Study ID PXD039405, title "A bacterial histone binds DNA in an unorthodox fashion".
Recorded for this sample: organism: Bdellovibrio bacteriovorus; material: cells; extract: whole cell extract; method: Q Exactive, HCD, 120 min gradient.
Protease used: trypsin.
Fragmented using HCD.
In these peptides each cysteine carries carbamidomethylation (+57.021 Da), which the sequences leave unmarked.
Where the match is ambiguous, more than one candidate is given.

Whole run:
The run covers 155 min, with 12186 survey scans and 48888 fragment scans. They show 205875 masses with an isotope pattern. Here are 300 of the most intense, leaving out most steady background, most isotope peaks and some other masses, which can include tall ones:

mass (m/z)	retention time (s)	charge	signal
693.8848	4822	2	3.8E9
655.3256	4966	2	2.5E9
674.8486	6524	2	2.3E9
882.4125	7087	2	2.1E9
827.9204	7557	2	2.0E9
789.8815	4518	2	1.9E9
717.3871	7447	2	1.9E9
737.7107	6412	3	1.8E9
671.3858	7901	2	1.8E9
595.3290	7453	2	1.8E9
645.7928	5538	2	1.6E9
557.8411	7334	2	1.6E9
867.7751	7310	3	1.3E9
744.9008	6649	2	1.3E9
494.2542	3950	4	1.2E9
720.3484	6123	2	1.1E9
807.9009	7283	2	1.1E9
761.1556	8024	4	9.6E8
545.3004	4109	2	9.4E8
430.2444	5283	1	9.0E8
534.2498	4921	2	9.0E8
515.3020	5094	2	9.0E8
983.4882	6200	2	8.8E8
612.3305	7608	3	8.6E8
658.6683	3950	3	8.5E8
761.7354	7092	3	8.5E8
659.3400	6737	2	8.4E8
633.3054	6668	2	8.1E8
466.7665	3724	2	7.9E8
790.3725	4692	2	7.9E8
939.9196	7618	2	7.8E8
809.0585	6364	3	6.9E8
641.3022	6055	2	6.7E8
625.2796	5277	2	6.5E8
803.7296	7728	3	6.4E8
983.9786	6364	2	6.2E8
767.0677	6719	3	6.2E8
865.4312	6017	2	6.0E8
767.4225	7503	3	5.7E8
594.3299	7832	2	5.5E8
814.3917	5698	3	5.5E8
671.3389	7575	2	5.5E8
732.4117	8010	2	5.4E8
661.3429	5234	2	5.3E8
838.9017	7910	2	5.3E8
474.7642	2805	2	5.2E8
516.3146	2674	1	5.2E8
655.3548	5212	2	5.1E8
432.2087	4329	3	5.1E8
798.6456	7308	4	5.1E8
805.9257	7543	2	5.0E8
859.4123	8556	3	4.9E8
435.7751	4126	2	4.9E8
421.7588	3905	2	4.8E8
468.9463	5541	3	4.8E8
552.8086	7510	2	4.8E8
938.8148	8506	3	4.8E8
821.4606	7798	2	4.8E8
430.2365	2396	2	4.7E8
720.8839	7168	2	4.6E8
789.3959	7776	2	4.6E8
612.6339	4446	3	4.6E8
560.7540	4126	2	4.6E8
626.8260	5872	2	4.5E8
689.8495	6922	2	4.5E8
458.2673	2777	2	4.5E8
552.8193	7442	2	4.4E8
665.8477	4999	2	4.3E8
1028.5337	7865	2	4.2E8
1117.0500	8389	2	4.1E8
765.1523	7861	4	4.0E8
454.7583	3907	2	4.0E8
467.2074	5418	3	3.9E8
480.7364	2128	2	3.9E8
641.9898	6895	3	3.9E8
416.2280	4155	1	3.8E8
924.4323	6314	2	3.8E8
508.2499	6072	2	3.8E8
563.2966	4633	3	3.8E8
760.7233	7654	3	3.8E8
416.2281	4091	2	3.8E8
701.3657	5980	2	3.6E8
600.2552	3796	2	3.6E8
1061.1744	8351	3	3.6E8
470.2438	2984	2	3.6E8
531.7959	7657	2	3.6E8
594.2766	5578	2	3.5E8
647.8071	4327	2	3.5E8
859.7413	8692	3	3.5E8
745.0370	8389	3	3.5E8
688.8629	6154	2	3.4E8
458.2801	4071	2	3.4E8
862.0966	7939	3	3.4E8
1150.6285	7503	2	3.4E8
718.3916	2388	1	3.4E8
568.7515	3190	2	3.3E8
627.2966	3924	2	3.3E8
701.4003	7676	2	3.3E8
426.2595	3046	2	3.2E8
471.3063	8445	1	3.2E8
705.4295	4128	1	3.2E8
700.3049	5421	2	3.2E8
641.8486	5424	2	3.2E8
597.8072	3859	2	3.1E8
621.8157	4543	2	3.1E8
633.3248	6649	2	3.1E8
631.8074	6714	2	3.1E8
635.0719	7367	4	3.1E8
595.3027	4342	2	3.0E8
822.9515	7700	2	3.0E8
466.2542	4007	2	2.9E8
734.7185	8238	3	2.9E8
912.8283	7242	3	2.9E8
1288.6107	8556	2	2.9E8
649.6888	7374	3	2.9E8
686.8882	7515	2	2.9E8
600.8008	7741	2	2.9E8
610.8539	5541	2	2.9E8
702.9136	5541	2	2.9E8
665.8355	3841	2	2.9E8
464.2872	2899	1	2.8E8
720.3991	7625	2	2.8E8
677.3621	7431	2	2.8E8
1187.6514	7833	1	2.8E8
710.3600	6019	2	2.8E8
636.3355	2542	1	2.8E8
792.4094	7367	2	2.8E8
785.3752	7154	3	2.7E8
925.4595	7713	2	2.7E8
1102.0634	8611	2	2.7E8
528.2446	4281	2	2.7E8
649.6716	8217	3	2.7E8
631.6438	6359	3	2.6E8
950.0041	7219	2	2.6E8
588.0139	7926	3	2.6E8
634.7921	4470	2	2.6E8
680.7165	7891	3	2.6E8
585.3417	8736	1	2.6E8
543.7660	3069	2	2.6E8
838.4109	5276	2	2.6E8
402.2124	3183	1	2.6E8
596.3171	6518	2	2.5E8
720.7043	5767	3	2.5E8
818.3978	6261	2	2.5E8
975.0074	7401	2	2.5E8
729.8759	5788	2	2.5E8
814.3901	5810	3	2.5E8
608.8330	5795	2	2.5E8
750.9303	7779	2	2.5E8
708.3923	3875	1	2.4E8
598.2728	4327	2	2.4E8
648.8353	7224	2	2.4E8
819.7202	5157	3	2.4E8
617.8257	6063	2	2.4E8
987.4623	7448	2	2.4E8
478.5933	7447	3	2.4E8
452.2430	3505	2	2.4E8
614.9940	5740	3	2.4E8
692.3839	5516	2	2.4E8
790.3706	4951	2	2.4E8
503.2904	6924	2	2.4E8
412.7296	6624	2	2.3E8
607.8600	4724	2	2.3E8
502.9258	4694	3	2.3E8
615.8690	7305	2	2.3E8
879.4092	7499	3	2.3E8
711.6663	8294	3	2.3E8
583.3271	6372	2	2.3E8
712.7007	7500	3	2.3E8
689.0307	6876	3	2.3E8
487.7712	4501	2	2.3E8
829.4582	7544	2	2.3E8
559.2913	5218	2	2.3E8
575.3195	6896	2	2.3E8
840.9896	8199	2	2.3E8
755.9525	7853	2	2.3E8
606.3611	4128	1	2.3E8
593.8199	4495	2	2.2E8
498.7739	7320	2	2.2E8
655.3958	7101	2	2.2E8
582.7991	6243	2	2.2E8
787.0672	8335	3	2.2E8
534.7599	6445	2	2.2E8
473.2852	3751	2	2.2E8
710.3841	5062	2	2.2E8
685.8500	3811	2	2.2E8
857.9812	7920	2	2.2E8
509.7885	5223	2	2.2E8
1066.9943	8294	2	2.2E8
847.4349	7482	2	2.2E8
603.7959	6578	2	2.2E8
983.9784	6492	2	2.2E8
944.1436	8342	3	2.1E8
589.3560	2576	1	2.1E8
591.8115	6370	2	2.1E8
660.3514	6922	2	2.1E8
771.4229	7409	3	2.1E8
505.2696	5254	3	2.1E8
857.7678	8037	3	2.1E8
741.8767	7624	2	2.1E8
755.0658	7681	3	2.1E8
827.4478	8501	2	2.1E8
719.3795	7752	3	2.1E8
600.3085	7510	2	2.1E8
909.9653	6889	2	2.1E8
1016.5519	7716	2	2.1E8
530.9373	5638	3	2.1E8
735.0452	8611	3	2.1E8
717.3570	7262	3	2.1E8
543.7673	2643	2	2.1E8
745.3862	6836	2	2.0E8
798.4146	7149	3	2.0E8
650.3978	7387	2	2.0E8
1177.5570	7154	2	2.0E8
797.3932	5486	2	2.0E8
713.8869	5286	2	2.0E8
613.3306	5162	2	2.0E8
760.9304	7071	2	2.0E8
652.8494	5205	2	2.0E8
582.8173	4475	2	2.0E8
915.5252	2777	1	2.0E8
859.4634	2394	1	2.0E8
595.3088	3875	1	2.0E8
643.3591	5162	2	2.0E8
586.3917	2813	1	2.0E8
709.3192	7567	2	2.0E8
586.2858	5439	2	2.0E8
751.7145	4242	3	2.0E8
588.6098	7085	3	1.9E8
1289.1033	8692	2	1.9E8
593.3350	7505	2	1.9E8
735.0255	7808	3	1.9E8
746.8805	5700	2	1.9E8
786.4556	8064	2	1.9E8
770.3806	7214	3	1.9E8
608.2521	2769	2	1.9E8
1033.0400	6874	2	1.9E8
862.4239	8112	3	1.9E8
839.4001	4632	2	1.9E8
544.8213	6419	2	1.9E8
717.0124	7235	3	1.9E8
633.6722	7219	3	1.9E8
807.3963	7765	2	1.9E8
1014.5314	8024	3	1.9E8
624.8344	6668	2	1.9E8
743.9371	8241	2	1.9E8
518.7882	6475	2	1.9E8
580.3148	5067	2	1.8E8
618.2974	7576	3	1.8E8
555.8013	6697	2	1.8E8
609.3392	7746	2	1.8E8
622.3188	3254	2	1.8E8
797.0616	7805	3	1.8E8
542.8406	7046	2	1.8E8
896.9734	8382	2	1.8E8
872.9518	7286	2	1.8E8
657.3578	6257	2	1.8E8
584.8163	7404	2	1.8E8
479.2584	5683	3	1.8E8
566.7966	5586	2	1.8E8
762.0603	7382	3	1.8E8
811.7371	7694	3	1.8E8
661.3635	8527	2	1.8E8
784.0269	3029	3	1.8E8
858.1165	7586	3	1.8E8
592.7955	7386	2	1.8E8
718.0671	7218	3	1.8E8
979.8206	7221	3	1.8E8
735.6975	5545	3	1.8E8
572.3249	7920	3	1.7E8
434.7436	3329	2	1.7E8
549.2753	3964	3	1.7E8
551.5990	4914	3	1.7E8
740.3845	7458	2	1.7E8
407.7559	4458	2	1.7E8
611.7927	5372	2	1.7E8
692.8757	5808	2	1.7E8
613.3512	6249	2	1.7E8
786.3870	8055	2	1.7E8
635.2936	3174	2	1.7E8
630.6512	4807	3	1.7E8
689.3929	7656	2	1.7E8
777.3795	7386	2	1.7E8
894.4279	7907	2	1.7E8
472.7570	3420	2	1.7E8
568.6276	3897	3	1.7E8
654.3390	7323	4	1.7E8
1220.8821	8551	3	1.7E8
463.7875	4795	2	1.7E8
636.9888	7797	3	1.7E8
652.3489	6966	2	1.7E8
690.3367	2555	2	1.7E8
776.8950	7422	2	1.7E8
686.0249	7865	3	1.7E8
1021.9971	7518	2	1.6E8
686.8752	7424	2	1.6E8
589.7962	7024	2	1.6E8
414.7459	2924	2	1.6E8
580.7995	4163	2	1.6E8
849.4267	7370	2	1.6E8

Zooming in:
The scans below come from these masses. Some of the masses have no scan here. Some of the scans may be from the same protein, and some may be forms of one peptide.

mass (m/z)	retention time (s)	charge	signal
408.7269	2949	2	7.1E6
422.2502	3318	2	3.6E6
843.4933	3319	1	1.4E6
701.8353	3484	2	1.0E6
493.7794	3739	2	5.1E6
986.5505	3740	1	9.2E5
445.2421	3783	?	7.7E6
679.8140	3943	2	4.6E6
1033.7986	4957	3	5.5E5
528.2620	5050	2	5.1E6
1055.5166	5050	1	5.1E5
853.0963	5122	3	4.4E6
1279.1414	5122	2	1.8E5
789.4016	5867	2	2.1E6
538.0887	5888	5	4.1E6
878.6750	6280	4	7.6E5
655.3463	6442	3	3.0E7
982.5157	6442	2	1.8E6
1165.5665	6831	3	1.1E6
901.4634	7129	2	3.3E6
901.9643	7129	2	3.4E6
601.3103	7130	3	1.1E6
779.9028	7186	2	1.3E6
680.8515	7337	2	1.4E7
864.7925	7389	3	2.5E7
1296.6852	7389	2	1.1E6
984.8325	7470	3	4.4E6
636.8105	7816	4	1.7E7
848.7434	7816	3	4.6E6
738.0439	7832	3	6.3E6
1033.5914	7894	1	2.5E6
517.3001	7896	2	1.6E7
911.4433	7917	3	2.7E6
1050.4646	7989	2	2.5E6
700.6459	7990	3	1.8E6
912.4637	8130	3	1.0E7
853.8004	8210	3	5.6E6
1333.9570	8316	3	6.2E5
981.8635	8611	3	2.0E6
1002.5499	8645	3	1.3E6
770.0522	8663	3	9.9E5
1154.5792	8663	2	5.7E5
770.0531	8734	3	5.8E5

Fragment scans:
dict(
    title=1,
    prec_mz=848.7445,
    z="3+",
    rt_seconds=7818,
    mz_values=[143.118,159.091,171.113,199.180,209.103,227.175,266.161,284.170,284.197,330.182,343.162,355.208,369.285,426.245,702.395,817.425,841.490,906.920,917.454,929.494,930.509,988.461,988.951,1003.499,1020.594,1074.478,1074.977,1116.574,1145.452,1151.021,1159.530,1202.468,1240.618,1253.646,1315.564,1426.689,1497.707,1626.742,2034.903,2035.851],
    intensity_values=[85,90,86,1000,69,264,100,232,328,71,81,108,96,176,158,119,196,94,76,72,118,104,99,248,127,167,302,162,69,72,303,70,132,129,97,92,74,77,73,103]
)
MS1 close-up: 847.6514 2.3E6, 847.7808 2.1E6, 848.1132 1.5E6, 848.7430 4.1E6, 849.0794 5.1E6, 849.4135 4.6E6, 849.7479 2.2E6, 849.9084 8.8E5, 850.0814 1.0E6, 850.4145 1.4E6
Fragment matches: y2 +HK at 284.170; y3 +A at 355.208; y4 +A at 426.245; y6 +YI at 702.395; y7 +D at 817.425; y8 +W at 1003.499; y9 +L at 1116.574; y10 +H at 1253.646; y12 +DE at 1497.707; y13 +E at 1626.742; y14++ +W at 906.920; y15++ +Y at 988.461; y17++ +GD at 1074.478; y19++ +GL at 1159.530; b2 +LI at 227.175; b3 +G at 284.197; y2-H2O at 266.161; y19-NH3++ at 1151.021; a2 at 199.180; int IG-CO at 143.118; int IG at 171.113; int AH at 209.103; int GLGD at 343.162; W immonium at 159.091; y17++ isotope at 1074.977
Shortlist:
#1 LIGLGDYWEDEHLWDYIAAHK, very strong, 99%
From: Phosphoesterase (Bd3503, Q6MHN7)

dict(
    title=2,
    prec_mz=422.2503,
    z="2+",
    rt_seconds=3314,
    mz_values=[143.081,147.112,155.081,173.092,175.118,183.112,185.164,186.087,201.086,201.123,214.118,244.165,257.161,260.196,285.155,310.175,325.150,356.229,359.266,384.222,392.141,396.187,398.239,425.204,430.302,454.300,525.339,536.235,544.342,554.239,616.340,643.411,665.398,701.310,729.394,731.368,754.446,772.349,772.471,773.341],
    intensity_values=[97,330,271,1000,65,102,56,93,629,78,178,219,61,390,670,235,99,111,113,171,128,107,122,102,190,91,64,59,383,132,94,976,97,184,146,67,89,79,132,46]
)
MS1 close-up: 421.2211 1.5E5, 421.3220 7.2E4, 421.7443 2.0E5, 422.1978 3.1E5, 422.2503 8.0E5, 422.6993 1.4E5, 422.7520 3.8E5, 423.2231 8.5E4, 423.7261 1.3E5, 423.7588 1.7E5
Fragment matches: y1 +K at 147.112; y2 +L at 260.196; y3 +V at 359.266; y4 +A at 430.302; y5 +N at 544.342; y6 +V at 643.411; b2 +AE at 201.086; y7-H2O at 754.446; b4-H2O at 396.187; a2 at 173.092; int NA at 186.087; int VN at 214.118; int VNA at 285.155; int VNAV at 384.222; int NAVL at 398.239
Shortlist:
#1 AEVNAVLK, very strong, 99%
From: MCP methyl chemotaxis protein (mcp, Q6MKA4)

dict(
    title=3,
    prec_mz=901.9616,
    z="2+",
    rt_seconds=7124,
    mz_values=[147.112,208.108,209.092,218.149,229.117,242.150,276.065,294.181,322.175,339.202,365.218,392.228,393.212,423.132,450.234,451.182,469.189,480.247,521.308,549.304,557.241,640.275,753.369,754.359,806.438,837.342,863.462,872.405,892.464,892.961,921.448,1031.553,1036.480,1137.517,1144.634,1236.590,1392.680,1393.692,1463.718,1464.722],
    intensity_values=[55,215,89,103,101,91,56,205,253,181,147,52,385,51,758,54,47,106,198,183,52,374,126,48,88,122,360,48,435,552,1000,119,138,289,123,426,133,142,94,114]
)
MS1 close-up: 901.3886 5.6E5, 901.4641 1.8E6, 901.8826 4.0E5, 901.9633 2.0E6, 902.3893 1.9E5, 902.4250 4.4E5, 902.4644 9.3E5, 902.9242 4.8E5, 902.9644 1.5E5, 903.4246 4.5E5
Fragment matches: y1 +K at 147.112; y2 +A at 218.149; y3 +F at 365.218; y4 +D at 480.247; y5 +C at 640.275; y8 +PAI at 921.448; y9 +D at 1036.480; y10 +T at 1137.517; y11 +V at 1236.590; y13 +GV at 1392.680; y14 +A at 1463.718; b3 +QPI at 339.202; b2-H2O at 208.108; b2-NH3 at 209.092; b3-NH3 at 322.175; b4-H2O at 392.228; b4-NH3 at 393.212; b5-NH3 at 450.234; b6-NH3 at 549.304; b9-H2O at 863.462; b11-H2O at 1031.553; b12-H2O at 1144.634; int IAG at 242.150; int CD at 276.065; int CDF at 423.132; int PAICD at 557.241; y13 isotope at 1393.692; y14 isotope at 1464.722
Shortlist:
#1 QPIAGVVTDPAICDFAK selected as M+1, very strong, 99%
From: Lipoprotein (Bd2870, Q6MJB1)

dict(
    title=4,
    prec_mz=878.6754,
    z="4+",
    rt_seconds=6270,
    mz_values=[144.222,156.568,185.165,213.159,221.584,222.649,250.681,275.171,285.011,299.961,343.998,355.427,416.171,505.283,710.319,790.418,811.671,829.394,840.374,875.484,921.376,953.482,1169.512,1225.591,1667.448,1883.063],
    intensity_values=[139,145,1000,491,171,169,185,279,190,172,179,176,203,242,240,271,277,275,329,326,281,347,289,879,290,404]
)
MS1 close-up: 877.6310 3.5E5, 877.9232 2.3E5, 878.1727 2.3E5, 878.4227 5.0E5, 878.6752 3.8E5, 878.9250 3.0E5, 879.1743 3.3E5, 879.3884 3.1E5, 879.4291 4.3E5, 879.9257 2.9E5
Fragment matches: y2 +QK at 275.171; y4 +MV at 505.283; y7 +GDI at 790.418; y8 +Y at 953.482; y11 +GSQ at 1225.591; b2 +IV at 213.159; a2 at 185.165
Shortlist:
#1 IVSSGGEVTVATHPSGWQM(+15.99)TGSVGSQYGDIMVQK selected as M+2, weak, 50%
#2 IVSSGGEVTVATHPSGW(+15.99)QMTGSVGSQYGDIMVQK selected as M+2, very weak, 5%
Positional isomers that this scan does not fully resolve.
From: Lipoprotein (Bd2870, Q6MJB1), if the peptide is right

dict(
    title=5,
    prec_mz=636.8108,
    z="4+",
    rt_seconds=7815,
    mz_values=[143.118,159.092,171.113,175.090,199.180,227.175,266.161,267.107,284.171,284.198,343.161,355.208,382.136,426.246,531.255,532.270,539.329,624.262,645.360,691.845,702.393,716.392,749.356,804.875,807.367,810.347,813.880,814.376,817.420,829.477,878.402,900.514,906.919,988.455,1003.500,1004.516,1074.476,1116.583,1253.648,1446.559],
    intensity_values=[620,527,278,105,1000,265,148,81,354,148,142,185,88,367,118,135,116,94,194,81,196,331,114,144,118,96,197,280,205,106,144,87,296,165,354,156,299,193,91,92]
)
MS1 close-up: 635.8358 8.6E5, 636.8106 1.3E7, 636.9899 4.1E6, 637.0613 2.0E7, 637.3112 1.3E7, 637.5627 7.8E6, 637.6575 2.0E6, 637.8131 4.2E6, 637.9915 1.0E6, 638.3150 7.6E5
Same neutral mass as scan 1, at another charge and at about the same time. The peaks in common include scan 1's y6, y7, y8, y9, y10, y14++, y15++ and y17++.
Fragment matches: y2 +HK at 284.171; y3 +A at 355.208; y4 +A at 426.246; y5 +I at 539.329; y6 +Y at 702.393; y7 +D at 817.420; y8 +W at 1003.500; y9 +L at 1116.583; y10 +H at 1253.648; y11++ +E at 691.845; y12++ +D at 749.356; y13++ +E at 813.880; y14++ +W at 906.919; y15++ +Y at 988.455; y17++ +GD at 1074.476; b2 +LI at 227.175; b3 +G at 284.198; y2-H2O at 266.161; y13-H2O++ at 804.875; a2 at 199.180; int IG-CO at 143.118; int IG at 171.113; int EH at 267.107; int GLGD at 343.161; int DEH at 382.136; W immonium at 159.092; y13++ isotope at 814.376
Shortlist:
#1 LIGLGDYWEDEHLWDYIAAHK, very strong, 99%
From: Phosphoesterase (Bd3503, Q6MHN7)

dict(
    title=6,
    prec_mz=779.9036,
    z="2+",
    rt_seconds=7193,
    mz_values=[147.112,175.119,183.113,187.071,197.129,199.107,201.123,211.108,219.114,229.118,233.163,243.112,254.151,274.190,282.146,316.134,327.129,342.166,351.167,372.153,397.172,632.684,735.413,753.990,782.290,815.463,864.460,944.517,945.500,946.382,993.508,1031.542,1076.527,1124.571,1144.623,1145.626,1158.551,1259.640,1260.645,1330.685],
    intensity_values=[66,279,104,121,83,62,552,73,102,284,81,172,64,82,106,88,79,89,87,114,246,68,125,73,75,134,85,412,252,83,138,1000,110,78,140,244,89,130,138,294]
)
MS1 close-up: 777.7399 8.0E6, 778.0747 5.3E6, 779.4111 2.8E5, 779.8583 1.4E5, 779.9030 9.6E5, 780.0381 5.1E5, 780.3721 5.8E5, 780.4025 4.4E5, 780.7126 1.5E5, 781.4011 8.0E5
Fragment matches: y1 +R at 175.119; y2 +V at 274.190; y7 at 815.463; y8 +E at 944.517; y9 +S at 1031.542; y10 +L at 1144.623; y11 +D at 1259.640; y12 +A at 1330.685; b2 +EV at 229.118; b2-H2O at 211.108; b3-H2O at 282.146; b4-H2O at 397.172; a2 at 201.123; int AD at 187.071; y11 isotope at 1260.645
Shortlist:
#1 EVADLSEDELAIVR, very strong, 99%
From: Macrolide export ATP-binding/permease protein MacB (macB, Q6MPX9)

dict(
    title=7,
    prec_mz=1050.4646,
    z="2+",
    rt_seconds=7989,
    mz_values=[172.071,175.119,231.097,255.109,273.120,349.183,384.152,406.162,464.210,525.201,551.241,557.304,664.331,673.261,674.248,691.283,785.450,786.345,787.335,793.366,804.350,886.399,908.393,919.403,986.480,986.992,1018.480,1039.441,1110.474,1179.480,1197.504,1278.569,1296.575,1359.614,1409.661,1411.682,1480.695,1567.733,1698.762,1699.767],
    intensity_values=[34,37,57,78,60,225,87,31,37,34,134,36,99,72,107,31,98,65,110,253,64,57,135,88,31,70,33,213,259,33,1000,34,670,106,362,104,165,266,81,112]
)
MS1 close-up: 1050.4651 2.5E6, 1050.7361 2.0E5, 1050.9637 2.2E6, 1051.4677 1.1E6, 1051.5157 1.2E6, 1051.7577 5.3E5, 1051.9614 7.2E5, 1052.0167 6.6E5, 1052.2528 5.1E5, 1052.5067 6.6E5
Fragment matches: y1 +R at 175.119; y3 +SS at 349.183; y4 +D at 464.210; y5 +S at 551.241; y6 +I at 664.331; y7 +E at 793.366; y8 +D at 908.393; y9 +M at 1039.441; y10 +A at 1110.474; y11 +S at 1197.504; y12 +V at 1296.575; y13 +L at 1409.661; y14 +A at 1480.695; y15 +S at 1567.733; y16 +M at 1698.762; b2 +GN at 172.071; b3 +T at 273.120; b8 at 804.350; y11-H2O at 1179.480; y12-H2O at 1278.569; b3-H2O at 255.109; b4-H2O at 384.152; b7-H2O at 673.261; b7-NH3 at 674.248; b8-H2O at 786.345; b8-NH3 at 787.335; b9-NH3 at 886.399; int TE at 231.097; y16 isotope at 1699.767
Shortlist:
#1 GNTEMSALVSAMDEISDSSR, very strong, 99%
From: MCP methyl chemotaxis protein (mcp, Q6MKA4)

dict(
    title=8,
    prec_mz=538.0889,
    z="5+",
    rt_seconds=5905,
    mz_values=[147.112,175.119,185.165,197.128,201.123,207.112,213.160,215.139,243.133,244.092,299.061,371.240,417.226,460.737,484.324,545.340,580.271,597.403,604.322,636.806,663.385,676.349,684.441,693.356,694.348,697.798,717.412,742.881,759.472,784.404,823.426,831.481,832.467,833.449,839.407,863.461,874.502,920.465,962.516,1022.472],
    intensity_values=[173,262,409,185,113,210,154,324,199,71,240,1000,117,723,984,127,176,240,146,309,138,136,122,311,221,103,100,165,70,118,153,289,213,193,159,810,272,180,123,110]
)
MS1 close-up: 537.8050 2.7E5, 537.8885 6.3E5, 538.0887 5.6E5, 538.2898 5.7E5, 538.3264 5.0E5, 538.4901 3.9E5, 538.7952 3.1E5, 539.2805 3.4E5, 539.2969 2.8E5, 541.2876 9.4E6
Fragment matches: y1 +R at 175.119; y3 +PV at 371.240; y4 +L at 484.324; y5 +I at 597.403; y6 +S at 684.441; y16++ at 832.467; b9 at 1022.472; b10++ +H at 580.271; b11++ +L at 636.806; b12++ +L at 693.356; b13++ +V at 742.881; b14-H2O++ at 784.404
Shortlist:
#1 YGLIHEDGHHLLVTSGTGNSILPVR selected as M+1, strong, 90%
From: Phosphoesterase (Bd3503, Q6MHN7)

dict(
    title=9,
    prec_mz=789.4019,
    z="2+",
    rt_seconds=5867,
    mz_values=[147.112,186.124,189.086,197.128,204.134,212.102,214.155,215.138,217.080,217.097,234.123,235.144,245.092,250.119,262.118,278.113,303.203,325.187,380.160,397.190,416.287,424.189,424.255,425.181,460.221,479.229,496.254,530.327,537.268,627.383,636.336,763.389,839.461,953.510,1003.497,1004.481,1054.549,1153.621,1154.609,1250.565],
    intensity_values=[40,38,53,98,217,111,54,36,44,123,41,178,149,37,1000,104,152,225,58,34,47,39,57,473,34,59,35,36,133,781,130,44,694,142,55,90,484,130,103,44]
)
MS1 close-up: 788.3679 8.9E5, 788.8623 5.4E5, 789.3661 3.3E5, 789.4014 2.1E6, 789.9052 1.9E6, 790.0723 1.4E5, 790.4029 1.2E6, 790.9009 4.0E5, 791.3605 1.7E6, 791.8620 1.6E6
Fragment matches: y1 +K at 147.112; y2 +G at 204.134; y3 +V at 303.203; y4 +L at 416.287; y5 +N at 530.327; y6 +P at 627.383; y8 +PD at 839.461; y9 +N at 953.510; y10 +T at 1054.549; y11 +V at 1153.621; b2 +FN at 262.118; b3 +Y at 425.181; y2-H2O at 186.124; b2-NH3 at 245.092; a2 at 234.123; a3 at 397.190; int NP at 212.102; int NY-CO at 250.119; int NY at 278.113; int PNL at 325.187; int PNLV at 424.255; int PDPNL at 537.268; int PDPNLV at 636.336
Shortlist:
#1 FNYVTNPDPNLVGK, very strong, 99%
From: MCP methyl chemotaxis protein (mcp, Q6MKA4)

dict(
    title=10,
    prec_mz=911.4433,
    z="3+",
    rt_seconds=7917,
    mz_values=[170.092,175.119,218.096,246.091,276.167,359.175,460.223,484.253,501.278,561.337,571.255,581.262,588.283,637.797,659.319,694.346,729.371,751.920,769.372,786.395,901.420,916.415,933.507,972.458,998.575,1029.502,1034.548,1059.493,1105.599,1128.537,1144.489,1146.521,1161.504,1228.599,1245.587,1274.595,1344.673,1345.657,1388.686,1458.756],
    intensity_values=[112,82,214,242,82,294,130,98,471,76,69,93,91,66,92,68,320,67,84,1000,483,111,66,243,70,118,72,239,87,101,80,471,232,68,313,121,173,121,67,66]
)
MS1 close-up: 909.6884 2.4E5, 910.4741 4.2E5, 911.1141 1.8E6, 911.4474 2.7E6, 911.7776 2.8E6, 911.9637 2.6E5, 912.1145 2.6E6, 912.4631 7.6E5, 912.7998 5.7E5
Fragment matches: no assignments
Shortlist: unidentified

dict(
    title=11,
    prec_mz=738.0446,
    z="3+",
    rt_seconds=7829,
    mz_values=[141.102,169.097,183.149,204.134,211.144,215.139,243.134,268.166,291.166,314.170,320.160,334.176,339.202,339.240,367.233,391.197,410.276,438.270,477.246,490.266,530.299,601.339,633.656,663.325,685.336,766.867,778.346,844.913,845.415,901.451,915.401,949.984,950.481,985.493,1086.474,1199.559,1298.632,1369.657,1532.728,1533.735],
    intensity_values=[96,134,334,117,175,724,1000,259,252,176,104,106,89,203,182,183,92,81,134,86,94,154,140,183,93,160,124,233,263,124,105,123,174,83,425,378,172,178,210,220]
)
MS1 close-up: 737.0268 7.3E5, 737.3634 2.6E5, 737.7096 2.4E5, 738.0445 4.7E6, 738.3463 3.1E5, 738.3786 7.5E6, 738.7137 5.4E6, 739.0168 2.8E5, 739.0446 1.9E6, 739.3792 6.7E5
Fragment matches: y2 +GK at 204.134; y3 +S at 291.166; y4 +W at 477.246; y5 +W at 663.325; y6 +D at 778.346; y9 +GNH at 1086.474; y10 +L at 1199.559; y11 +V at 1298.632; y12 +A at 1369.657; y12++ at 685.336; y13 +Y at 1532.728; y13++ at 766.867; y15++ +GV at 844.913; y16++ +L at 901.451; y17++ +P at 949.984; y17+++ at 633.656; y18++ +A at 985.493; b2 +LE at 243.134; b3 +A at 314.170; a2 at 215.139; int AP-CO at 141.102; int AP at 169.097; int PL-CO at 183.149; int PL at 211.144; int PLG at 268.166; int GVY at 320.160; int VYA at 334.176; int APLG at 339.202; int PLGV at 367.233; int GVYA at 391.197; int PLGVY at 530.299; int PLGVYA at 601.339; y15++ isotope at 845.415; y17++ isotope at 950.481; y13 isotope at 1533.735
Shortlist:
#1 LEAPLGVYAVLGNHDWWSGK, very strong, 99%
From: Phosphoesterase (Bd3503, Q6MHN7)

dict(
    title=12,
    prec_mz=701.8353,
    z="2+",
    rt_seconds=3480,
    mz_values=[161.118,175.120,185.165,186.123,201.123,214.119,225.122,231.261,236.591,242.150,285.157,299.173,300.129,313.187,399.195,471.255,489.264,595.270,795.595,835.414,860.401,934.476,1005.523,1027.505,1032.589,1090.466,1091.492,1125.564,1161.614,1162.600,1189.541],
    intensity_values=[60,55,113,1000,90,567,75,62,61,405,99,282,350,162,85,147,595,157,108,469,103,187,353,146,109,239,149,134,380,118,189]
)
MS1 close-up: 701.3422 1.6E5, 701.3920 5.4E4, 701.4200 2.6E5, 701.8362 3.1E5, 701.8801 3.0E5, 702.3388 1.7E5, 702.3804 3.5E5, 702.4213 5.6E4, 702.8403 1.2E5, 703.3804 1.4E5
Fragment matches: y3 +HGS at 300.129; y4 +V at 399.195; y8 at 860.401; y10 +TE at 1090.466; y11 +V at 1189.541; y11++ at 595.270; b2 +NV at 214.119; b3 +V at 313.187; a2 at 186.123; int VT at 201.123
Shortlist:
#1 NVVTEM(+15.99)NTVVHGS, strong, 90%
From: MCP methyl chemotaxis protein (mcp, Q6MKA4)

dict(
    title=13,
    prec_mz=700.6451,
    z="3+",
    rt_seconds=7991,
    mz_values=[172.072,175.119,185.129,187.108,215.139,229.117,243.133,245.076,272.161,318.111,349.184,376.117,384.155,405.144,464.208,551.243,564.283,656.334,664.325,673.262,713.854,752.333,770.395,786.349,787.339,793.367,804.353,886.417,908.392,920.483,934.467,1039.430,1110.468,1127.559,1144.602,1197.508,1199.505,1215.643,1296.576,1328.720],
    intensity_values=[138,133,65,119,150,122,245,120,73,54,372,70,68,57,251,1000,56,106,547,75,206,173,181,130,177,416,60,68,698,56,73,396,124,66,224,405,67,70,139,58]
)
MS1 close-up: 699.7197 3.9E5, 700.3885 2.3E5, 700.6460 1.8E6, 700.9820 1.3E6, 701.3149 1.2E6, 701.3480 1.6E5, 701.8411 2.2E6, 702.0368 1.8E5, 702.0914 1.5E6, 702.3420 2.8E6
The same neutral mass as scan 7, in a different charge state and at about the same time. Recurring here: scan 7's y5, y6, y7, y8, y9, y10, y11 and y12.
Fragment matches: y1 +R at 175.119; y3 +SS at 349.184; y4 +D at 464.208; y5 +S at 551.243; y6 +I at 664.325; y7 +E at 793.367; y8 +D at 908.392; y9 +M at 1039.430; y10 +A at 1110.468; y11 +S at 1197.508; y12 +V at 1296.576; b2 +GN at 172.072; b8 at 804.353; b4-H2O at 384.155; b7-H2O at 673.262; b8-H2O at 786.349; b8-NH3 at 787.339; int AL at 185.129; int VS at 187.108; int EI-CO at 215.139; int EI at 243.133; int DE at 245.076; int SAL at 272.161; int AMD at 318.111; int MDE at 376.117; int SAMD at 405.144
Shortlist:
#1 GNTEMSALVSAMDEISDSSR, very strong, 99%
From: MCP methyl chemotaxis protein (mcp, Q6MKA4)

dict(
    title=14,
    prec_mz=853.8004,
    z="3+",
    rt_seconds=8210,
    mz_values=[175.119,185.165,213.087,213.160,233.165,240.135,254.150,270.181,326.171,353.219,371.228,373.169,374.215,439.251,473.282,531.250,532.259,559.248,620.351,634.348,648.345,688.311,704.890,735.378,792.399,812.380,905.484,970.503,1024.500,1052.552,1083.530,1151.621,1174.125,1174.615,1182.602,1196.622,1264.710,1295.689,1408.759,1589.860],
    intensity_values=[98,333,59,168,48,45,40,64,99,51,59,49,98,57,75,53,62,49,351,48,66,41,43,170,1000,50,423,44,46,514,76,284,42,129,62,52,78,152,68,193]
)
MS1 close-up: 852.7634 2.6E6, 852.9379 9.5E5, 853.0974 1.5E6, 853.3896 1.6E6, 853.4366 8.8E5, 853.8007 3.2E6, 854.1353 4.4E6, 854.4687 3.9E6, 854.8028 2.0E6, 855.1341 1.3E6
Fragment matches: y1 +R at 175.119; y3 +AQ at 374.215; y4 +V at 473.282; y5 +F at 620.351; y6 +D at 735.378; y7 +G at 792.399; y8 +L at 905.484; y9 +F at 1052.552; y10 +V at 1151.621; y11 +I at 1264.710; y14 +PDI at 1589.860; y21++ at 1174.125; b2 +IV at 213.160; b3 +G at 270.181; b4 +T at 371.228; b11 at 1182.602; b12 +I at 1295.689; b12++ at 648.345; b13 +I at 1408.759; b13++ at 704.890; b4-H2O at 353.219; a2 at 185.165; int PD at 213.087; int PDI at 326.171; int DEK at 373.169
Shortlist:
#1 IVGTLNDEKPDIIVFLGDFVAQR, very strong, 99%
From: Phosphoesterase (Bd3503, Q6MHN7)

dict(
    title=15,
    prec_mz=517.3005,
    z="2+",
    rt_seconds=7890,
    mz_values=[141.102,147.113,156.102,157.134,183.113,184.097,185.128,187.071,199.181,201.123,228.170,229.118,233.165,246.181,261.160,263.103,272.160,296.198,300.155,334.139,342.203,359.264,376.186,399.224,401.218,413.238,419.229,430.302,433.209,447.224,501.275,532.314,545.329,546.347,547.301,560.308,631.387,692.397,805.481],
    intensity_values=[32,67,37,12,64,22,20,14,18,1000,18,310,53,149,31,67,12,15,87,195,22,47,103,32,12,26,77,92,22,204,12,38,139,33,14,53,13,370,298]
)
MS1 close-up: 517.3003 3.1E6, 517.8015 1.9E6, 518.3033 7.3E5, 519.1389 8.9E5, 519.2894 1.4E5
Fragment matches: y1 +K at 147.113; y2 +V at 246.181; y3 +I at 359.264; y4 +A at 430.302; y5 +D at 545.329; y6 +F at 692.397; y7 +L at 805.481; b2 +DL at 229.118; b3 +L at 342.203; y2-H2O at 228.170; a2 at 201.123; int AI-CO at 157.134; int AI at 185.128; int DA at 187.071; int LF-CO at 233.165; int LF at 261.160; int FD at 263.103; int DAI at 300.155; int FDA at 334.139; int LFD at 376.186; int DAIV at 399.224; int LFDA at 447.224
Shortlist:
#1 DLLFDAIVK, very strong, 99%
From: Lipoprotein (Bd2870, Q6MJB1)

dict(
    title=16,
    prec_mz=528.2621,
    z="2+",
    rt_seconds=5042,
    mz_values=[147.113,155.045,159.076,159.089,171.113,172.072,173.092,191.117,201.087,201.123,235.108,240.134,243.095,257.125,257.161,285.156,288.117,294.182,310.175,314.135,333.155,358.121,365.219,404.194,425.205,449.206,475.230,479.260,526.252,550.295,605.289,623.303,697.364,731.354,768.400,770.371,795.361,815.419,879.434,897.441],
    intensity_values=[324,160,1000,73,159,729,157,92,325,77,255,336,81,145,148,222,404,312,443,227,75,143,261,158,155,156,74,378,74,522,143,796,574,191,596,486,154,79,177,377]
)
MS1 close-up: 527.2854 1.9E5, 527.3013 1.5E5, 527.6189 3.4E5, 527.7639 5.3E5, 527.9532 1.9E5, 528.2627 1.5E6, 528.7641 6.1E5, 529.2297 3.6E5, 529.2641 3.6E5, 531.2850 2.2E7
Fragment matches: y1 +K at 147.113; y2 +F at 294.182; y3 +A at 365.219; y4 +N at 479.260; y5 +A at 550.295; y6 +F at 697.364; y7 +A at 768.400; y8 +E at 897.441; b2 +SA at 159.076; b3 +E at 288.117; y8-H2O at 879.434; int AE-CO at 173.092; int AE at 201.087; int ANA at 257.125; int FAN at 333.155; int AFAN at 404.194
Shortlist:
#1 SAEAFANAFK, very strong, 99%
From: MCP methyl chemotaxis protein (mcp, Q6MKA4)

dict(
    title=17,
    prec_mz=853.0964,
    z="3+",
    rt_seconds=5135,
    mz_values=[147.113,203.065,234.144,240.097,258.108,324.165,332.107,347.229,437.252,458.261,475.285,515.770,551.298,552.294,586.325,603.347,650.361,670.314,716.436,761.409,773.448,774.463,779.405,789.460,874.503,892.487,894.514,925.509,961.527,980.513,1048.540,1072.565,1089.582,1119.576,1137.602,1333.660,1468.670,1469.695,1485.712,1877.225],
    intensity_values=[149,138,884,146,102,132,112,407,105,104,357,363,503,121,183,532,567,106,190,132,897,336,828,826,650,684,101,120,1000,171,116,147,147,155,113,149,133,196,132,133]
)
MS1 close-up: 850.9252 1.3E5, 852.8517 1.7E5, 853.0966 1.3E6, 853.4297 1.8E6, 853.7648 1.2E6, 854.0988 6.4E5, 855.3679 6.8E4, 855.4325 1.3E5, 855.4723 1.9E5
Fragment matches: y1 +K at 147.113; y2 +S at 234.144; y3 +I at 347.229; y4 +Q at 475.285; y5 +Q at 603.347; y6 +I at 716.436; y7 +G at 773.448; y8 +T at 874.503; y9 +S at 961.527; y10 +Q at 1089.582; y12 +DE at 1333.660; b3 +VSH at 324.165; b4 +L at 437.252; b5 +N at 551.298; b6 +V at 650.361; b7 +E at 779.405; b8 +I at 892.487; b11 +SSA at 1137.602; b14 +SDE at 1468.670; y4-NH3 at 458.261; y5-NH3 at 586.325; y10-NH3 at 1072.565; b7-H2O at 761.409; b10-H2O at 1048.540; b11-H2O at 1119.576; int SD at 203.065; int EQ-H2O at 240.097; int EQ at 258.108; int SDE at 332.107
Shortlist:
#1 VSHLNVEISSASDEQSTGIQQISK, very strong, 99%
From: MCP methyl chemotaxis protein (mcp, Q6MKA4)

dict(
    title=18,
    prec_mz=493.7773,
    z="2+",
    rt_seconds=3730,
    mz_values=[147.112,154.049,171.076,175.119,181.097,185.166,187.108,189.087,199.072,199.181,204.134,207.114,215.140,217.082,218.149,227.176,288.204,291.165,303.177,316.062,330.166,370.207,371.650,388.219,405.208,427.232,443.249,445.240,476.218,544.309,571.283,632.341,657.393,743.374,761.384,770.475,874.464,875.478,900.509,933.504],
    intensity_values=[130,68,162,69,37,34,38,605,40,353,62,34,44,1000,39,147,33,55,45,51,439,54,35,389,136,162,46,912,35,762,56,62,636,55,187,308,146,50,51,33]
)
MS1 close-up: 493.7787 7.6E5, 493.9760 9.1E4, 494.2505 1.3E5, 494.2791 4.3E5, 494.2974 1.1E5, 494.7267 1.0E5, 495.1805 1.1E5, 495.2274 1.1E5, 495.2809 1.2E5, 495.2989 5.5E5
Fragment matches: y1 +K at 147.112; y2 +G at 204.134; y3 +S at 291.165; y4 +P at 388.219; y5 +G at 445.240; y6 +V at 544.309; y7 +L at 657.393; y8 +I at 770.475; b2 +SE at 217.082; b3 +I at 330.166; b4 +L at 443.249; y2-NH3 at 187.108; y4-H2O at 370.207; y5-H2O at 427.232; b2-H2O at 199.072; a2 at 189.087; int IL-CO at 199.181; int IL at 227.176
Shortlist:
#1 SEILVGPSGK, very strong, 99%
From: Lipoprotein (Bd2870, Q6MJB1)

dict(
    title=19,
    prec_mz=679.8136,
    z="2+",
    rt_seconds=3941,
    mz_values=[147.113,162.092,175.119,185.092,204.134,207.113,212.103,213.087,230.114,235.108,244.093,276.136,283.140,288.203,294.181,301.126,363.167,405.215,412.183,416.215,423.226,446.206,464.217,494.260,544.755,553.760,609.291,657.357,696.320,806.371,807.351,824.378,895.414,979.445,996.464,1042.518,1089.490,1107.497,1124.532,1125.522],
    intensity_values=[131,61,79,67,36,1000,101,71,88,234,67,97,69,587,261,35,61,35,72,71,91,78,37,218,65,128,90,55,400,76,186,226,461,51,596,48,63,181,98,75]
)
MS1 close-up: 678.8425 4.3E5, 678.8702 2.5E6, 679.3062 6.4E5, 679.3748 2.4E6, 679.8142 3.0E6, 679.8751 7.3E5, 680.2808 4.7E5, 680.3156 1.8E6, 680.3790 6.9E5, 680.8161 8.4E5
Fragment matches: y1 +K at 147.113; y2 +F at 294.181; y3 +E at 423.226; y4 +A at 494.260; y5 +D at 609.291; y6 +S at 696.320; y7 +Q at 824.378; y8 +A at 895.414; y9 +T at 996.464; y10 +Q at 1124.532; b2 +SF at 235.108; b3 +Q at 363.167; b4 +T at 464.217; y3-H2O at 405.215; y7-H2O at 806.371; y7-NH3 at 807.351; y9-NH3 at 979.445; y10-NH3 at 1107.497; y10-H2O++ at 553.760; b4-H2O at 446.206; a2 at 207.113; int QT-H2O at 212.103; int QT at 230.114; int FQ at 276.136
Shortlist:
#1 SFQTAQSDAEFK, very strong, 99%
From: MCP methyl chemotaxis protein (mcp, Q6MKA4)

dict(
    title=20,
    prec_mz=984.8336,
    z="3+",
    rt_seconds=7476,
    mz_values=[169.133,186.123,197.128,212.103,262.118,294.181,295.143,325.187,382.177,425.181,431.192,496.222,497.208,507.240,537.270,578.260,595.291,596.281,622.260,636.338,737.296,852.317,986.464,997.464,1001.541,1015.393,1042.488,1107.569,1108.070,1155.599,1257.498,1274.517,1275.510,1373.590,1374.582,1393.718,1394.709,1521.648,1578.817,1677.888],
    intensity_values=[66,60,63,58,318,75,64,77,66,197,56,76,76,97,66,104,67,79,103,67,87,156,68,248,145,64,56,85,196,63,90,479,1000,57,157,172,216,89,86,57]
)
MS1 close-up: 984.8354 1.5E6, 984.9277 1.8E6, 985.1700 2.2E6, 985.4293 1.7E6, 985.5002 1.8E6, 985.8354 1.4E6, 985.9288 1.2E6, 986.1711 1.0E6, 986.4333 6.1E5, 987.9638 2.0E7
Relative to scan 9, the neutral mass is about 1374.69 Da heavier. Shared peaks include that scan's b2 and b3. Shifted by that mass: that scan's y2 to 1578.817 (y14 here), y3 to 1677.888 (y15 here).
Fragment matches: y2 +FK at 294.181; y8 at 997.464; y12 at 1393.718; y14 +GK at 1578.817; y15 +V at 1677.888; y18++ +PNL at 1001.541; y20++ +PD at 1107.569; b2 +FN at 262.118; b3 +Y at 425.181; y21-H2O++ at 1155.599; b25-H2O++ at 1394.709; int PNL at 325.187; int PDPNL at 537.270; int PDPNLV at 636.338; y20++ isotope at 1108.070
Shortlist:
#1 FNYVTNPDPNLVGKPVSLPFSQEDFK, strong, 90%
From: MCP methyl chemotaxis protein (mcp, Q6MKA4)

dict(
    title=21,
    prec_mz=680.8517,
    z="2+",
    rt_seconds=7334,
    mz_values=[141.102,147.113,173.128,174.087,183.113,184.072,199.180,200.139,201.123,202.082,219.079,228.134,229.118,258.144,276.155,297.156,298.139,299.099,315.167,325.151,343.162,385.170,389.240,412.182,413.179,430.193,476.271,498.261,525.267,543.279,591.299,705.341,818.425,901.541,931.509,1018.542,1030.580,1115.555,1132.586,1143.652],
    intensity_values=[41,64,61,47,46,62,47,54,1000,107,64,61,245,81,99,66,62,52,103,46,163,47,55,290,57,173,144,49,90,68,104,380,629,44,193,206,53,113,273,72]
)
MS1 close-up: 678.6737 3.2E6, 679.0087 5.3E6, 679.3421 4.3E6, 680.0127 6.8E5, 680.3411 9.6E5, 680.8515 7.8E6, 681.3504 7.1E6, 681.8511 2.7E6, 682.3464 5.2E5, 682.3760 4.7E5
Fragment matches: y1 +K at 147.113; y2 +E at 276.155; y3 +I at 389.240; y4 +S at 476.271; y5 +D at 591.299; y6 +N at 705.341; y7 +I at 818.425; y8 +L at 931.509; y9 +S at 1018.542; y10 +N at 1132.586; b2 +DI at 229.118; b3 +N at 343.162; b4 +S at 430.193; b5 +L at 543.279; y2-H2O at 258.144; y10-NH3 at 1115.555; b3-H2O at 325.151; b4-H2O at 412.182; b5-H2O at 525.267; a2 at 201.123; a3 at 315.167; int NS-CO at 174.087; int NS-H2O at 184.072; int IN-CO at 200.139; int NS at 202.082; int IN at 228.134
Shortlist:
#1 DINSLINDSIEK, very strong, 99%
From: MCP methyl chemotaxis protein (mcp, Q6MKA4)

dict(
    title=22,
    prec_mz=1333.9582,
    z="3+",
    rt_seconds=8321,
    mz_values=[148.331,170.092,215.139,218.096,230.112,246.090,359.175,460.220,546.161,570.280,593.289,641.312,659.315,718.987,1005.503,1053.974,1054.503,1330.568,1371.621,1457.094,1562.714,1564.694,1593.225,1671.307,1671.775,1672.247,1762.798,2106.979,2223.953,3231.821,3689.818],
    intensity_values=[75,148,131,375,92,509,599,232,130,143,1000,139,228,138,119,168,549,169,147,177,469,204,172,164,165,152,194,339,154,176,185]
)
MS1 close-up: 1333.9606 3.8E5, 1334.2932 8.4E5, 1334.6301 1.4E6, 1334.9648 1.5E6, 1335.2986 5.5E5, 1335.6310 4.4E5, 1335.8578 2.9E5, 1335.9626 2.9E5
Fragment matches: y5 at 593.289; y9 at 1054.503; y14 at 1562.714; y19 at 2106.979; y19++ at 1053.974; b2 +NM at 246.090; b3 +L at 359.175; b4 +T at 460.220; b6 +QA at 659.315; b5-H2O at 570.280; b6-H2O at 641.312; a2 at 218.096; int LT at 215.139; int TQ at 230.112
Shortlist:
#1 NMLTQAPSVFGLWATFEPNAFDGQDAHYLGQPGYEK, weak, 60%
From: MCP methyl chemotaxis protein (mcp, Q6MKA4), if the peptide is right

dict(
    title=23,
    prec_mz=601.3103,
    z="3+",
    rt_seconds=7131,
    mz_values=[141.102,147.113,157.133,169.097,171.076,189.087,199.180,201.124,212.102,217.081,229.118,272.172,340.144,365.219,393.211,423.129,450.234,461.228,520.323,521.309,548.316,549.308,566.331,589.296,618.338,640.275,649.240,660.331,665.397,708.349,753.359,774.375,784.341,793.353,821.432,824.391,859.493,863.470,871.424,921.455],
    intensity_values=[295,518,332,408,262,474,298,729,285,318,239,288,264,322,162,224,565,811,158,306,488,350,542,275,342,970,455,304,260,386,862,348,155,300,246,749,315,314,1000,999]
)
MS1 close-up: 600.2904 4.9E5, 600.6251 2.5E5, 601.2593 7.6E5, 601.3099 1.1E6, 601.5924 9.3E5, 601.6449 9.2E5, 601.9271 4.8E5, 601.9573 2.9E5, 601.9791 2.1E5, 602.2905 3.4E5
Fragment matches: y1 +K at 147.113; y3 +FA at 365.219; y5 +CD at 640.275; y6 +I at 753.359; y7 +A at 824.391; y8 +P at 921.455; y8++ at 461.228; b6 at 566.331; b7 +V at 665.397; y2-NH3 at 201.124; b4-NH3 at 393.211; b5-NH3 at 450.234; b6-H2O at 548.316; b6-NH3 at 549.308; int PA-CO at 141.102; int PA at 169.097; int TD-CO at 189.087; int TD at 217.081; int CDF at 423.129
Shortlist:
#1 QPIAGVVTDPAICDFAK, very strong, 99%
From: Lipoprotein (Bd2870, Q6MJB1)

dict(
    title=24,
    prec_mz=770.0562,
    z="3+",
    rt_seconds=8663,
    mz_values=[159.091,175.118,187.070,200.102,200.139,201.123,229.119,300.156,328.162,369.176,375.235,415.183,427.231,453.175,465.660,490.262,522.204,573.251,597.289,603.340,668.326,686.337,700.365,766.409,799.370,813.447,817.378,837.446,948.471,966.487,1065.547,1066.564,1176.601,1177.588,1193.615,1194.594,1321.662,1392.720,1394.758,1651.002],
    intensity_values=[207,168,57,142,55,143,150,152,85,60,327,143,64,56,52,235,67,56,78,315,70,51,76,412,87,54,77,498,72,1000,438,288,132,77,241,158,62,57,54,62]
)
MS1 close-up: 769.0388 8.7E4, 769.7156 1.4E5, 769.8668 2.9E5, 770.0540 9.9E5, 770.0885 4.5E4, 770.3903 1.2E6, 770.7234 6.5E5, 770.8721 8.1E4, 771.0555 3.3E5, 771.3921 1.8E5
Fragment matches: y1 +R at 175.118; y3 +TV at 375.235; y4 +D at 490.262; y5 +L at 603.340; y6 +Y at 766.409; y7 +A at 837.446; y8 +E at 966.487; y9 +V at 1065.547; y10 +Q at 1193.615; y11 +Q at 1321.662; y12 +A at 1392.720; b2 +AD at 187.070; b3 +L at 300.156; b4 +D at 415.183; b6 +AS at 573.251; b7 +L at 686.337; b8 +M at 817.378; y8-H2O at 948.471; y10-NH3 at 1176.601; b7-H2O at 668.326; b8-H2O at 799.370; int AQ at 200.102; int SL at 201.123; int DL at 229.119; int AQQ at 328.162; int VAQQ at 427.231
Shortlist:
#1 ADLDASLMVAQQVEAYLDTVR, very strong, 99%
From: MCP methyl chemotaxis protein (mcp, Q6MKA4)

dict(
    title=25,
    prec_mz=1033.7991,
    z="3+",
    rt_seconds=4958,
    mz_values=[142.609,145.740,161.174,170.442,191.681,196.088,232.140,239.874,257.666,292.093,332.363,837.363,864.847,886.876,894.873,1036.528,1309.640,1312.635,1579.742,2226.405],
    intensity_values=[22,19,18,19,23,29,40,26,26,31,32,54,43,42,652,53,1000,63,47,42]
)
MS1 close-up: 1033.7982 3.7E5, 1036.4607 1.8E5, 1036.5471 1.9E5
Fragment matches: no assignments
Shortlist: not identified

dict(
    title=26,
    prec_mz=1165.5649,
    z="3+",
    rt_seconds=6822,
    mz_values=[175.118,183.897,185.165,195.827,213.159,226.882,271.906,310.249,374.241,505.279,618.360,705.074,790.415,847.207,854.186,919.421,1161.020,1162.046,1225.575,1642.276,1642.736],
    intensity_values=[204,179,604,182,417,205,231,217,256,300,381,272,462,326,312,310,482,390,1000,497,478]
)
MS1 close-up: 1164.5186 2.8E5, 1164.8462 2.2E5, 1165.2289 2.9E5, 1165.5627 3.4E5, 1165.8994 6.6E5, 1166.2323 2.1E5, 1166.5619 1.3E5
Fragment matches: y3 +VQK at 374.241; y4 +M at 505.279; y5 +I at 618.360; y7 +GD at 790.415; y11 at 1225.575; b2 +IV at 213.159; a2 at 185.165
Shortlist:
#1 IVSSGGEVTVATHPSGWQMTGSVGSQYGDIMVQK selected as M+1, weak, 60%
From: Lipoprotein (Bd2870, Q6MJB1), if the peptide is right

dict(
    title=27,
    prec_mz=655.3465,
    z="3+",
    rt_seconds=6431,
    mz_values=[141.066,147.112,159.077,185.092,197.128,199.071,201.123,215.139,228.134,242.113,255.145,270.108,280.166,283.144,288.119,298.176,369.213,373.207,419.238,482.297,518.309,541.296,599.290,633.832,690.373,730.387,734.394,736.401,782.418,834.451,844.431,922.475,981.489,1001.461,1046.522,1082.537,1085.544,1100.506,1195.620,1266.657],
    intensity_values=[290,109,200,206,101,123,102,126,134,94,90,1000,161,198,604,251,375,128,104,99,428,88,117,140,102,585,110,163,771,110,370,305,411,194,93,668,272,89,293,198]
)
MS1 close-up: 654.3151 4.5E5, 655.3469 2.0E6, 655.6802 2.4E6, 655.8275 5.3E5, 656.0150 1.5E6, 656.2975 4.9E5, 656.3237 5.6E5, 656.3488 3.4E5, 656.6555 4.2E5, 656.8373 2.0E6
Fragment matches: y3 +FPR at 419.238; y4 +V at 518.309; y6 +PD at 730.387; y7 +N at 844.431; y8 +H at 981.489; y9 +T at 1082.537; y10 +I at 1195.620; y11 +A at 1266.657; y11++ at 633.832; y12++ +I at 690.373; y14++ +PS at 782.418; b2 +AS at 159.077; b3 +E at 288.119; y2-NH3 at 255.145; b2-H2O at 141.066; b3-H2O at 270.108; int PS at 185.092; int IT-H2O at 197.128; int SI at 201.123; int IT at 215.139; int IPS-H2O at 280.166; int IPS at 298.176; int PSIA at 369.213; int PSIAI at 482.297
Shortlist:
#1 ASEIPSIAITHNPDVFPR, very strong, 99%
From: Phosphoesterase (Bd3503, Q6MHN7)

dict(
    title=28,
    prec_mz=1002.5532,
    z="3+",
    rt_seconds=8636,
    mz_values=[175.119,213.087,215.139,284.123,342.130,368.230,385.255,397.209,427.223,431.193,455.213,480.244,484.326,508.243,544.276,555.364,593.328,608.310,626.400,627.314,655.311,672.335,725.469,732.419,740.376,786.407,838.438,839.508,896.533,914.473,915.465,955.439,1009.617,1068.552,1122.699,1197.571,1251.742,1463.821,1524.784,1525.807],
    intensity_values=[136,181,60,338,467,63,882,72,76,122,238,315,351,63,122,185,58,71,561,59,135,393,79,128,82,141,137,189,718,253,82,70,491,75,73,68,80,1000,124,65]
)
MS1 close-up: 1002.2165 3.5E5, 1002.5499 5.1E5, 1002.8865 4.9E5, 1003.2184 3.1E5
Fragment matches: no assignments
Shortlist: unknown

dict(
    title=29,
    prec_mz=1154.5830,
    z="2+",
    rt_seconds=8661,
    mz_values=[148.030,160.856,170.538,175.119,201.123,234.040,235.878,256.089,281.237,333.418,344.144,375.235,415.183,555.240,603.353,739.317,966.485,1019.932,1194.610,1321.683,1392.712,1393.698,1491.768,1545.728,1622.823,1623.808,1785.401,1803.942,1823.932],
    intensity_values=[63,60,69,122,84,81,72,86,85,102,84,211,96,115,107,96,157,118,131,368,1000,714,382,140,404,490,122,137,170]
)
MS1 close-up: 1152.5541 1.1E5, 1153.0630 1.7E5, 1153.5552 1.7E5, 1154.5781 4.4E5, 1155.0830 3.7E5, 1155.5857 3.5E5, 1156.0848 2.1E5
The same neutral mass as scan 24, at another charge and at about the same time. The peaks in common include that scan's b4, y1, y3, y8, y11 and y12.
Fragment matches: y1 +R at 175.119; y3 +TV at 375.235; y8 at 966.485; y11 +QQV at 1321.683; y12 +A at 1392.712; y13 +V at 1491.768; y14 +M at 1622.823; b4 at 415.183; b6-H2O at 555.240; int SL at 201.123; int DLD at 344.144
Shortlist:
#1 ADLDASLMVAQQVEAYLDTVR, strong, 90%
From: MCP methyl chemotaxis protein (mcp, Q6MKA4)

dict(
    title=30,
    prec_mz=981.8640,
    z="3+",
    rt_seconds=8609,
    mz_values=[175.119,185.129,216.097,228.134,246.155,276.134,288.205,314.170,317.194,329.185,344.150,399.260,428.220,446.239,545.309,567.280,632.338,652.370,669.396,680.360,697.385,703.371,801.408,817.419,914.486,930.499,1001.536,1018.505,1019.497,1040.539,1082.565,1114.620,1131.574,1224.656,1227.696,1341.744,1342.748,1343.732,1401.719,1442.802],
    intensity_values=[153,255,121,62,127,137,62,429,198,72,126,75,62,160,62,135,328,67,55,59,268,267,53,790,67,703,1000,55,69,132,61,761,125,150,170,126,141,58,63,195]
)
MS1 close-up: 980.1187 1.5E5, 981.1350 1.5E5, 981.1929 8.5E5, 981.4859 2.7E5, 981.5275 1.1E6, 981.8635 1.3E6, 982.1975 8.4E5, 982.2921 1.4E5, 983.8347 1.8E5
Fragment matches: y1 +R at 175.119; y2 +A at 246.155; y3 +A at 317.194; y4 +E at 446.239; y5 +V at 545.309; y6 +S at 632.338; y7 +A at 703.371; y8 +N at 817.419; y9 +L at 930.499; y10 +A at 1001.536; y11 +L at 1114.620; y12 +L at 1227.696; y13 +N at 1341.744; y14 +T at 1442.802; b2 +IA at 185.129; b3 +E at 314.170; b7 at 697.385; b10 +IDD at 1040.539; b12 +LA at 1224.656; y4-H2O at 428.220; b7-NH3 at 680.360; a7 at 669.396; int TN at 216.097; int IN at 228.134; int FQ at 276.134; int TNL at 329.185; y13 isotope at 1342.748
Shortlist:
#1 IAEINGVIDDLAFQTNLLALNASVEAAR selected as M+2, very strong, 99%
From: MCP methyl chemotaxis protein (mcp, Q6MKA4)

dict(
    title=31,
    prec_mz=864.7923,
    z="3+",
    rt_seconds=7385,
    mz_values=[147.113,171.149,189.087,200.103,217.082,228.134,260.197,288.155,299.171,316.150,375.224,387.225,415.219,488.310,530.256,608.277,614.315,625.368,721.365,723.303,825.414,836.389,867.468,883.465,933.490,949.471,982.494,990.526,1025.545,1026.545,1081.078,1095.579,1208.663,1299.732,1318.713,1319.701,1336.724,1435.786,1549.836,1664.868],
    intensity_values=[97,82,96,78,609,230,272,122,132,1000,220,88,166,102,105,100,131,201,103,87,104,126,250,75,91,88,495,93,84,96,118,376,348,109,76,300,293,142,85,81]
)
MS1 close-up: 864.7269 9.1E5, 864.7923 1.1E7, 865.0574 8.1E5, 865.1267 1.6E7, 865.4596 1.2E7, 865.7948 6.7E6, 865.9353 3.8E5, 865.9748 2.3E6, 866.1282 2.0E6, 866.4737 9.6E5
Fragment matches: y1 +K at 147.113; y2 +L at 260.197; y3 +D at 375.224; y4 +I at 488.310; y5 +H at 625.368; y7 +NQ at 867.468; y8 +D at 982.494; y9 +I at 1095.579; y10 +L at 1208.663; y11 +Q at 1336.724; y12 +V at 1435.786; y13 +N at 1549.836; y16++ +TTN at 933.490; y18++ +AL at 1025.545; b2 +TD at 217.082; b3 +V at 316.150; b4 +V at 415.219; b6 +QA at 614.315; y11-H2O at 1318.713; y11-NH3 at 1319.701; a2 at 189.087; a3 at 288.155; a4 at 387.225; int QA at 200.103; int VQ at 228.134; int VQA at 299.171
Shortlist:
#1 TDVVQALTTNNVQLIDNQHIDLK, very strong, 99%
From: Phosphoesterase (Bd3503, Q6MHN7)

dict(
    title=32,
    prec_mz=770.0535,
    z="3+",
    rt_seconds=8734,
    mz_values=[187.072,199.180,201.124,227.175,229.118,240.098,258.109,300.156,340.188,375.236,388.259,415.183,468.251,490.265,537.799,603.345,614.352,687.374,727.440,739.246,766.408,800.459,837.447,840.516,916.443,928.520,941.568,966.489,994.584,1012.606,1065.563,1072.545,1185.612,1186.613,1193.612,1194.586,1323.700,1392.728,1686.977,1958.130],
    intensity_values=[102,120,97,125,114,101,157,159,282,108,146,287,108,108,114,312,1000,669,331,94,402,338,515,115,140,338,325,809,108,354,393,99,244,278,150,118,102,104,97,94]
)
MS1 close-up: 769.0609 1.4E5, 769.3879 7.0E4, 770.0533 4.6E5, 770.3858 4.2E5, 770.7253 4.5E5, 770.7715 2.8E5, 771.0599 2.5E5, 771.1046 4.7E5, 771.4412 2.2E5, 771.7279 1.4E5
Same precursor as scan 24. Shared peaks include scan 24's y4, y5, y6, y7, y8, y9, y10 and y12.
Fragment matches: y3 +TVR at 375.236; y4 +D at 490.265; y5 +L at 603.345; y6 +Y at 766.408; y7 +A at 837.447; y8 +E at 966.489; y9 +V at 1065.563; y10 +Q at 1193.612; y12 +AQ at 1392.728; b2 +AD at 187.072; b3 +L at 300.156; b4 +D at 415.183; b9 at 916.443
Shortlist:
#1 ADLDASLMVAQQVEAYLDTVR, very strong, 99%
From: MCP methyl chemotaxis protein (mcp, Q6MKA4)

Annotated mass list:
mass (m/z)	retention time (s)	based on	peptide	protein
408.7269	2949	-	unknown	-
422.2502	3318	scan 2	AEVNAVLK	mcp
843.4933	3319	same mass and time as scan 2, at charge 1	AEVNAVLK	mcp
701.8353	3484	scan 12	NVVTEM(+15.99)NTVVHGS	mcp
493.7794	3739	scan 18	SEILVGPSGK	Lipoprotein (Q6MJB1)
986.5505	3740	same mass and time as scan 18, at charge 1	SEILVGPSGK	Lipoprotein (Q6MJB1)
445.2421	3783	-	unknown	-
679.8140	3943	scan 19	SFQTAQSDAEFK	mcp
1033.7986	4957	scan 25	unknown	-
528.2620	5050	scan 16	SAEAFANAFK	mcp
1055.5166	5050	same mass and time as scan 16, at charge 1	SAEAFANAFK	mcp
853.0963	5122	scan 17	VSHLNVEISSASDEQSTGIQQISK	mcp
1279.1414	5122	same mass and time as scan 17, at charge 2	VSHLNVEISSASDEQSTGIQQISK	mcp
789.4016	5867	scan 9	FNYVTNPDPNLVGK	mcp
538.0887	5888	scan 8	YGLIHEDGHHLLVTSGTGNSILPVR selected as M+1	Phosphoesterase (Q6MHN7)
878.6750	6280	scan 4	IVSSGGEVTVATHPSGWQM(+15.99)TGSVGSQYGDIMVQK selected as M+2 (uncertain)	Lipoprotein (Q6MJB1), if the peptide is right
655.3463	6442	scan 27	ASEIPSIAITHNPDVFPR	Phosphoesterase (Q6MHN7)
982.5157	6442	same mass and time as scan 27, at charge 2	ASEIPSIAITHNPDVFPR	Phosphoesterase (Q6MHN7)
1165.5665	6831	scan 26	IVSSGGEVTVATHPSGWQMTGSVGSQYGDIMVQK selected as M+1 (uncertain)	Lipoprotein (Q6MJB1), if the peptide is right
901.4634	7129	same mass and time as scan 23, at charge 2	QPIAGVVTDPAICDFAK	Lipoprotein (Q6MJB1)
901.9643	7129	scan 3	QPIAGVVTDPAICDFAK selected as M+1	Lipoprotein (Q6MJB1)
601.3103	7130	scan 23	QPIAGVVTDPAICDFAK	Lipoprotein (Q6MJB1)
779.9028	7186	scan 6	EVADLSEDELAIVR	macB
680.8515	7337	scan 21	DINSLINDSIEK	mcp
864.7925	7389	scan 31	TDVVQALTTNNVQLIDNQHIDLK	Phosphoesterase (Q6MHN7)
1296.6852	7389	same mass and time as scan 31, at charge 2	TDVVQALTTNNVQLIDNQHIDLK	Phosphoesterase (Q6MHN7)
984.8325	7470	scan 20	FNYVTNPDPNLVGKPVSLPFSQEDFK	mcp
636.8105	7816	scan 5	LIGLGDYWEDEHLWDYIAAHK	Phosphoesterase (Q6MHN7)
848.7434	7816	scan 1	LIGLGDYWEDEHLWDYIAAHK	Phosphoesterase (Q6MHN7)
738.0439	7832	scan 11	LEAPLGVYAVLGNHDWWSGK	Phosphoesterase (Q6MHN7)
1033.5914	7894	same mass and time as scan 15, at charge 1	DLLFDAIVK	Lipoprotein (Q6MJB1)
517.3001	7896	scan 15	DLLFDAIVK	Lipoprotein (Q6MJB1)
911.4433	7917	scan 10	unknown	-
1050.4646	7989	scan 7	GNTEMSALVSAMDEISDSSR	mcp
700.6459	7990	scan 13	GNTEMSALVSAMDEISDSSR	mcp
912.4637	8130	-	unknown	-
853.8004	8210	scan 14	IVGTLNDEKPDIIVFLGDFVAQR	Phosphoesterase (Q6MHN7)
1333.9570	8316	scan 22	NMLTQAPSVFGLWATFEPNAFDGQDAHYLGQPGYEK (uncertain)	mcp, if the peptide is right
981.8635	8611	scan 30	IAEINGVIDDLAFQTNLLALNASVEAAR selected as M+2	mcp
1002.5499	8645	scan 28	unknown	-
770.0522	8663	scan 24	ADLDASLMVAQQVEAYLDTVR	mcp
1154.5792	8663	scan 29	ADLDASLMVAQQVEAYLDTVR	mcp
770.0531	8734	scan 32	ADLDASLMVAQQVEAYLDTVR	mcp

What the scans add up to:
- Scans 1, 5, 8, 11, 14, 27 and 31: 6 peptides of Phosphoesterase (Bd3503, Q6MHN7). These scans cover residues 73-95, 110-152, 160-198 and 236-260 of its 278 residues.
- Scans 2, 7, 9, 12, 13, 16, 17, 19, 20, 21, 24, 29, 30 and 32: 11 peptides of MCP methyl chemotaxis protein (mcp, Q6MKA4). These scans cover residues 34-45, 49-79, 87-94, 234-259, 422-441, 443-470, 498-509, 534-557 and 592-604 of its 604 residues. Scan 22 may belong here too.
- Scans 3, 15, 18 and 23: 3 peptides of Lipoprotein (Bd2870, Q6MJB1). These scans cover residues 46-72 and 149-157 of its 210 residues. Scans 4 and 26 may belong here too.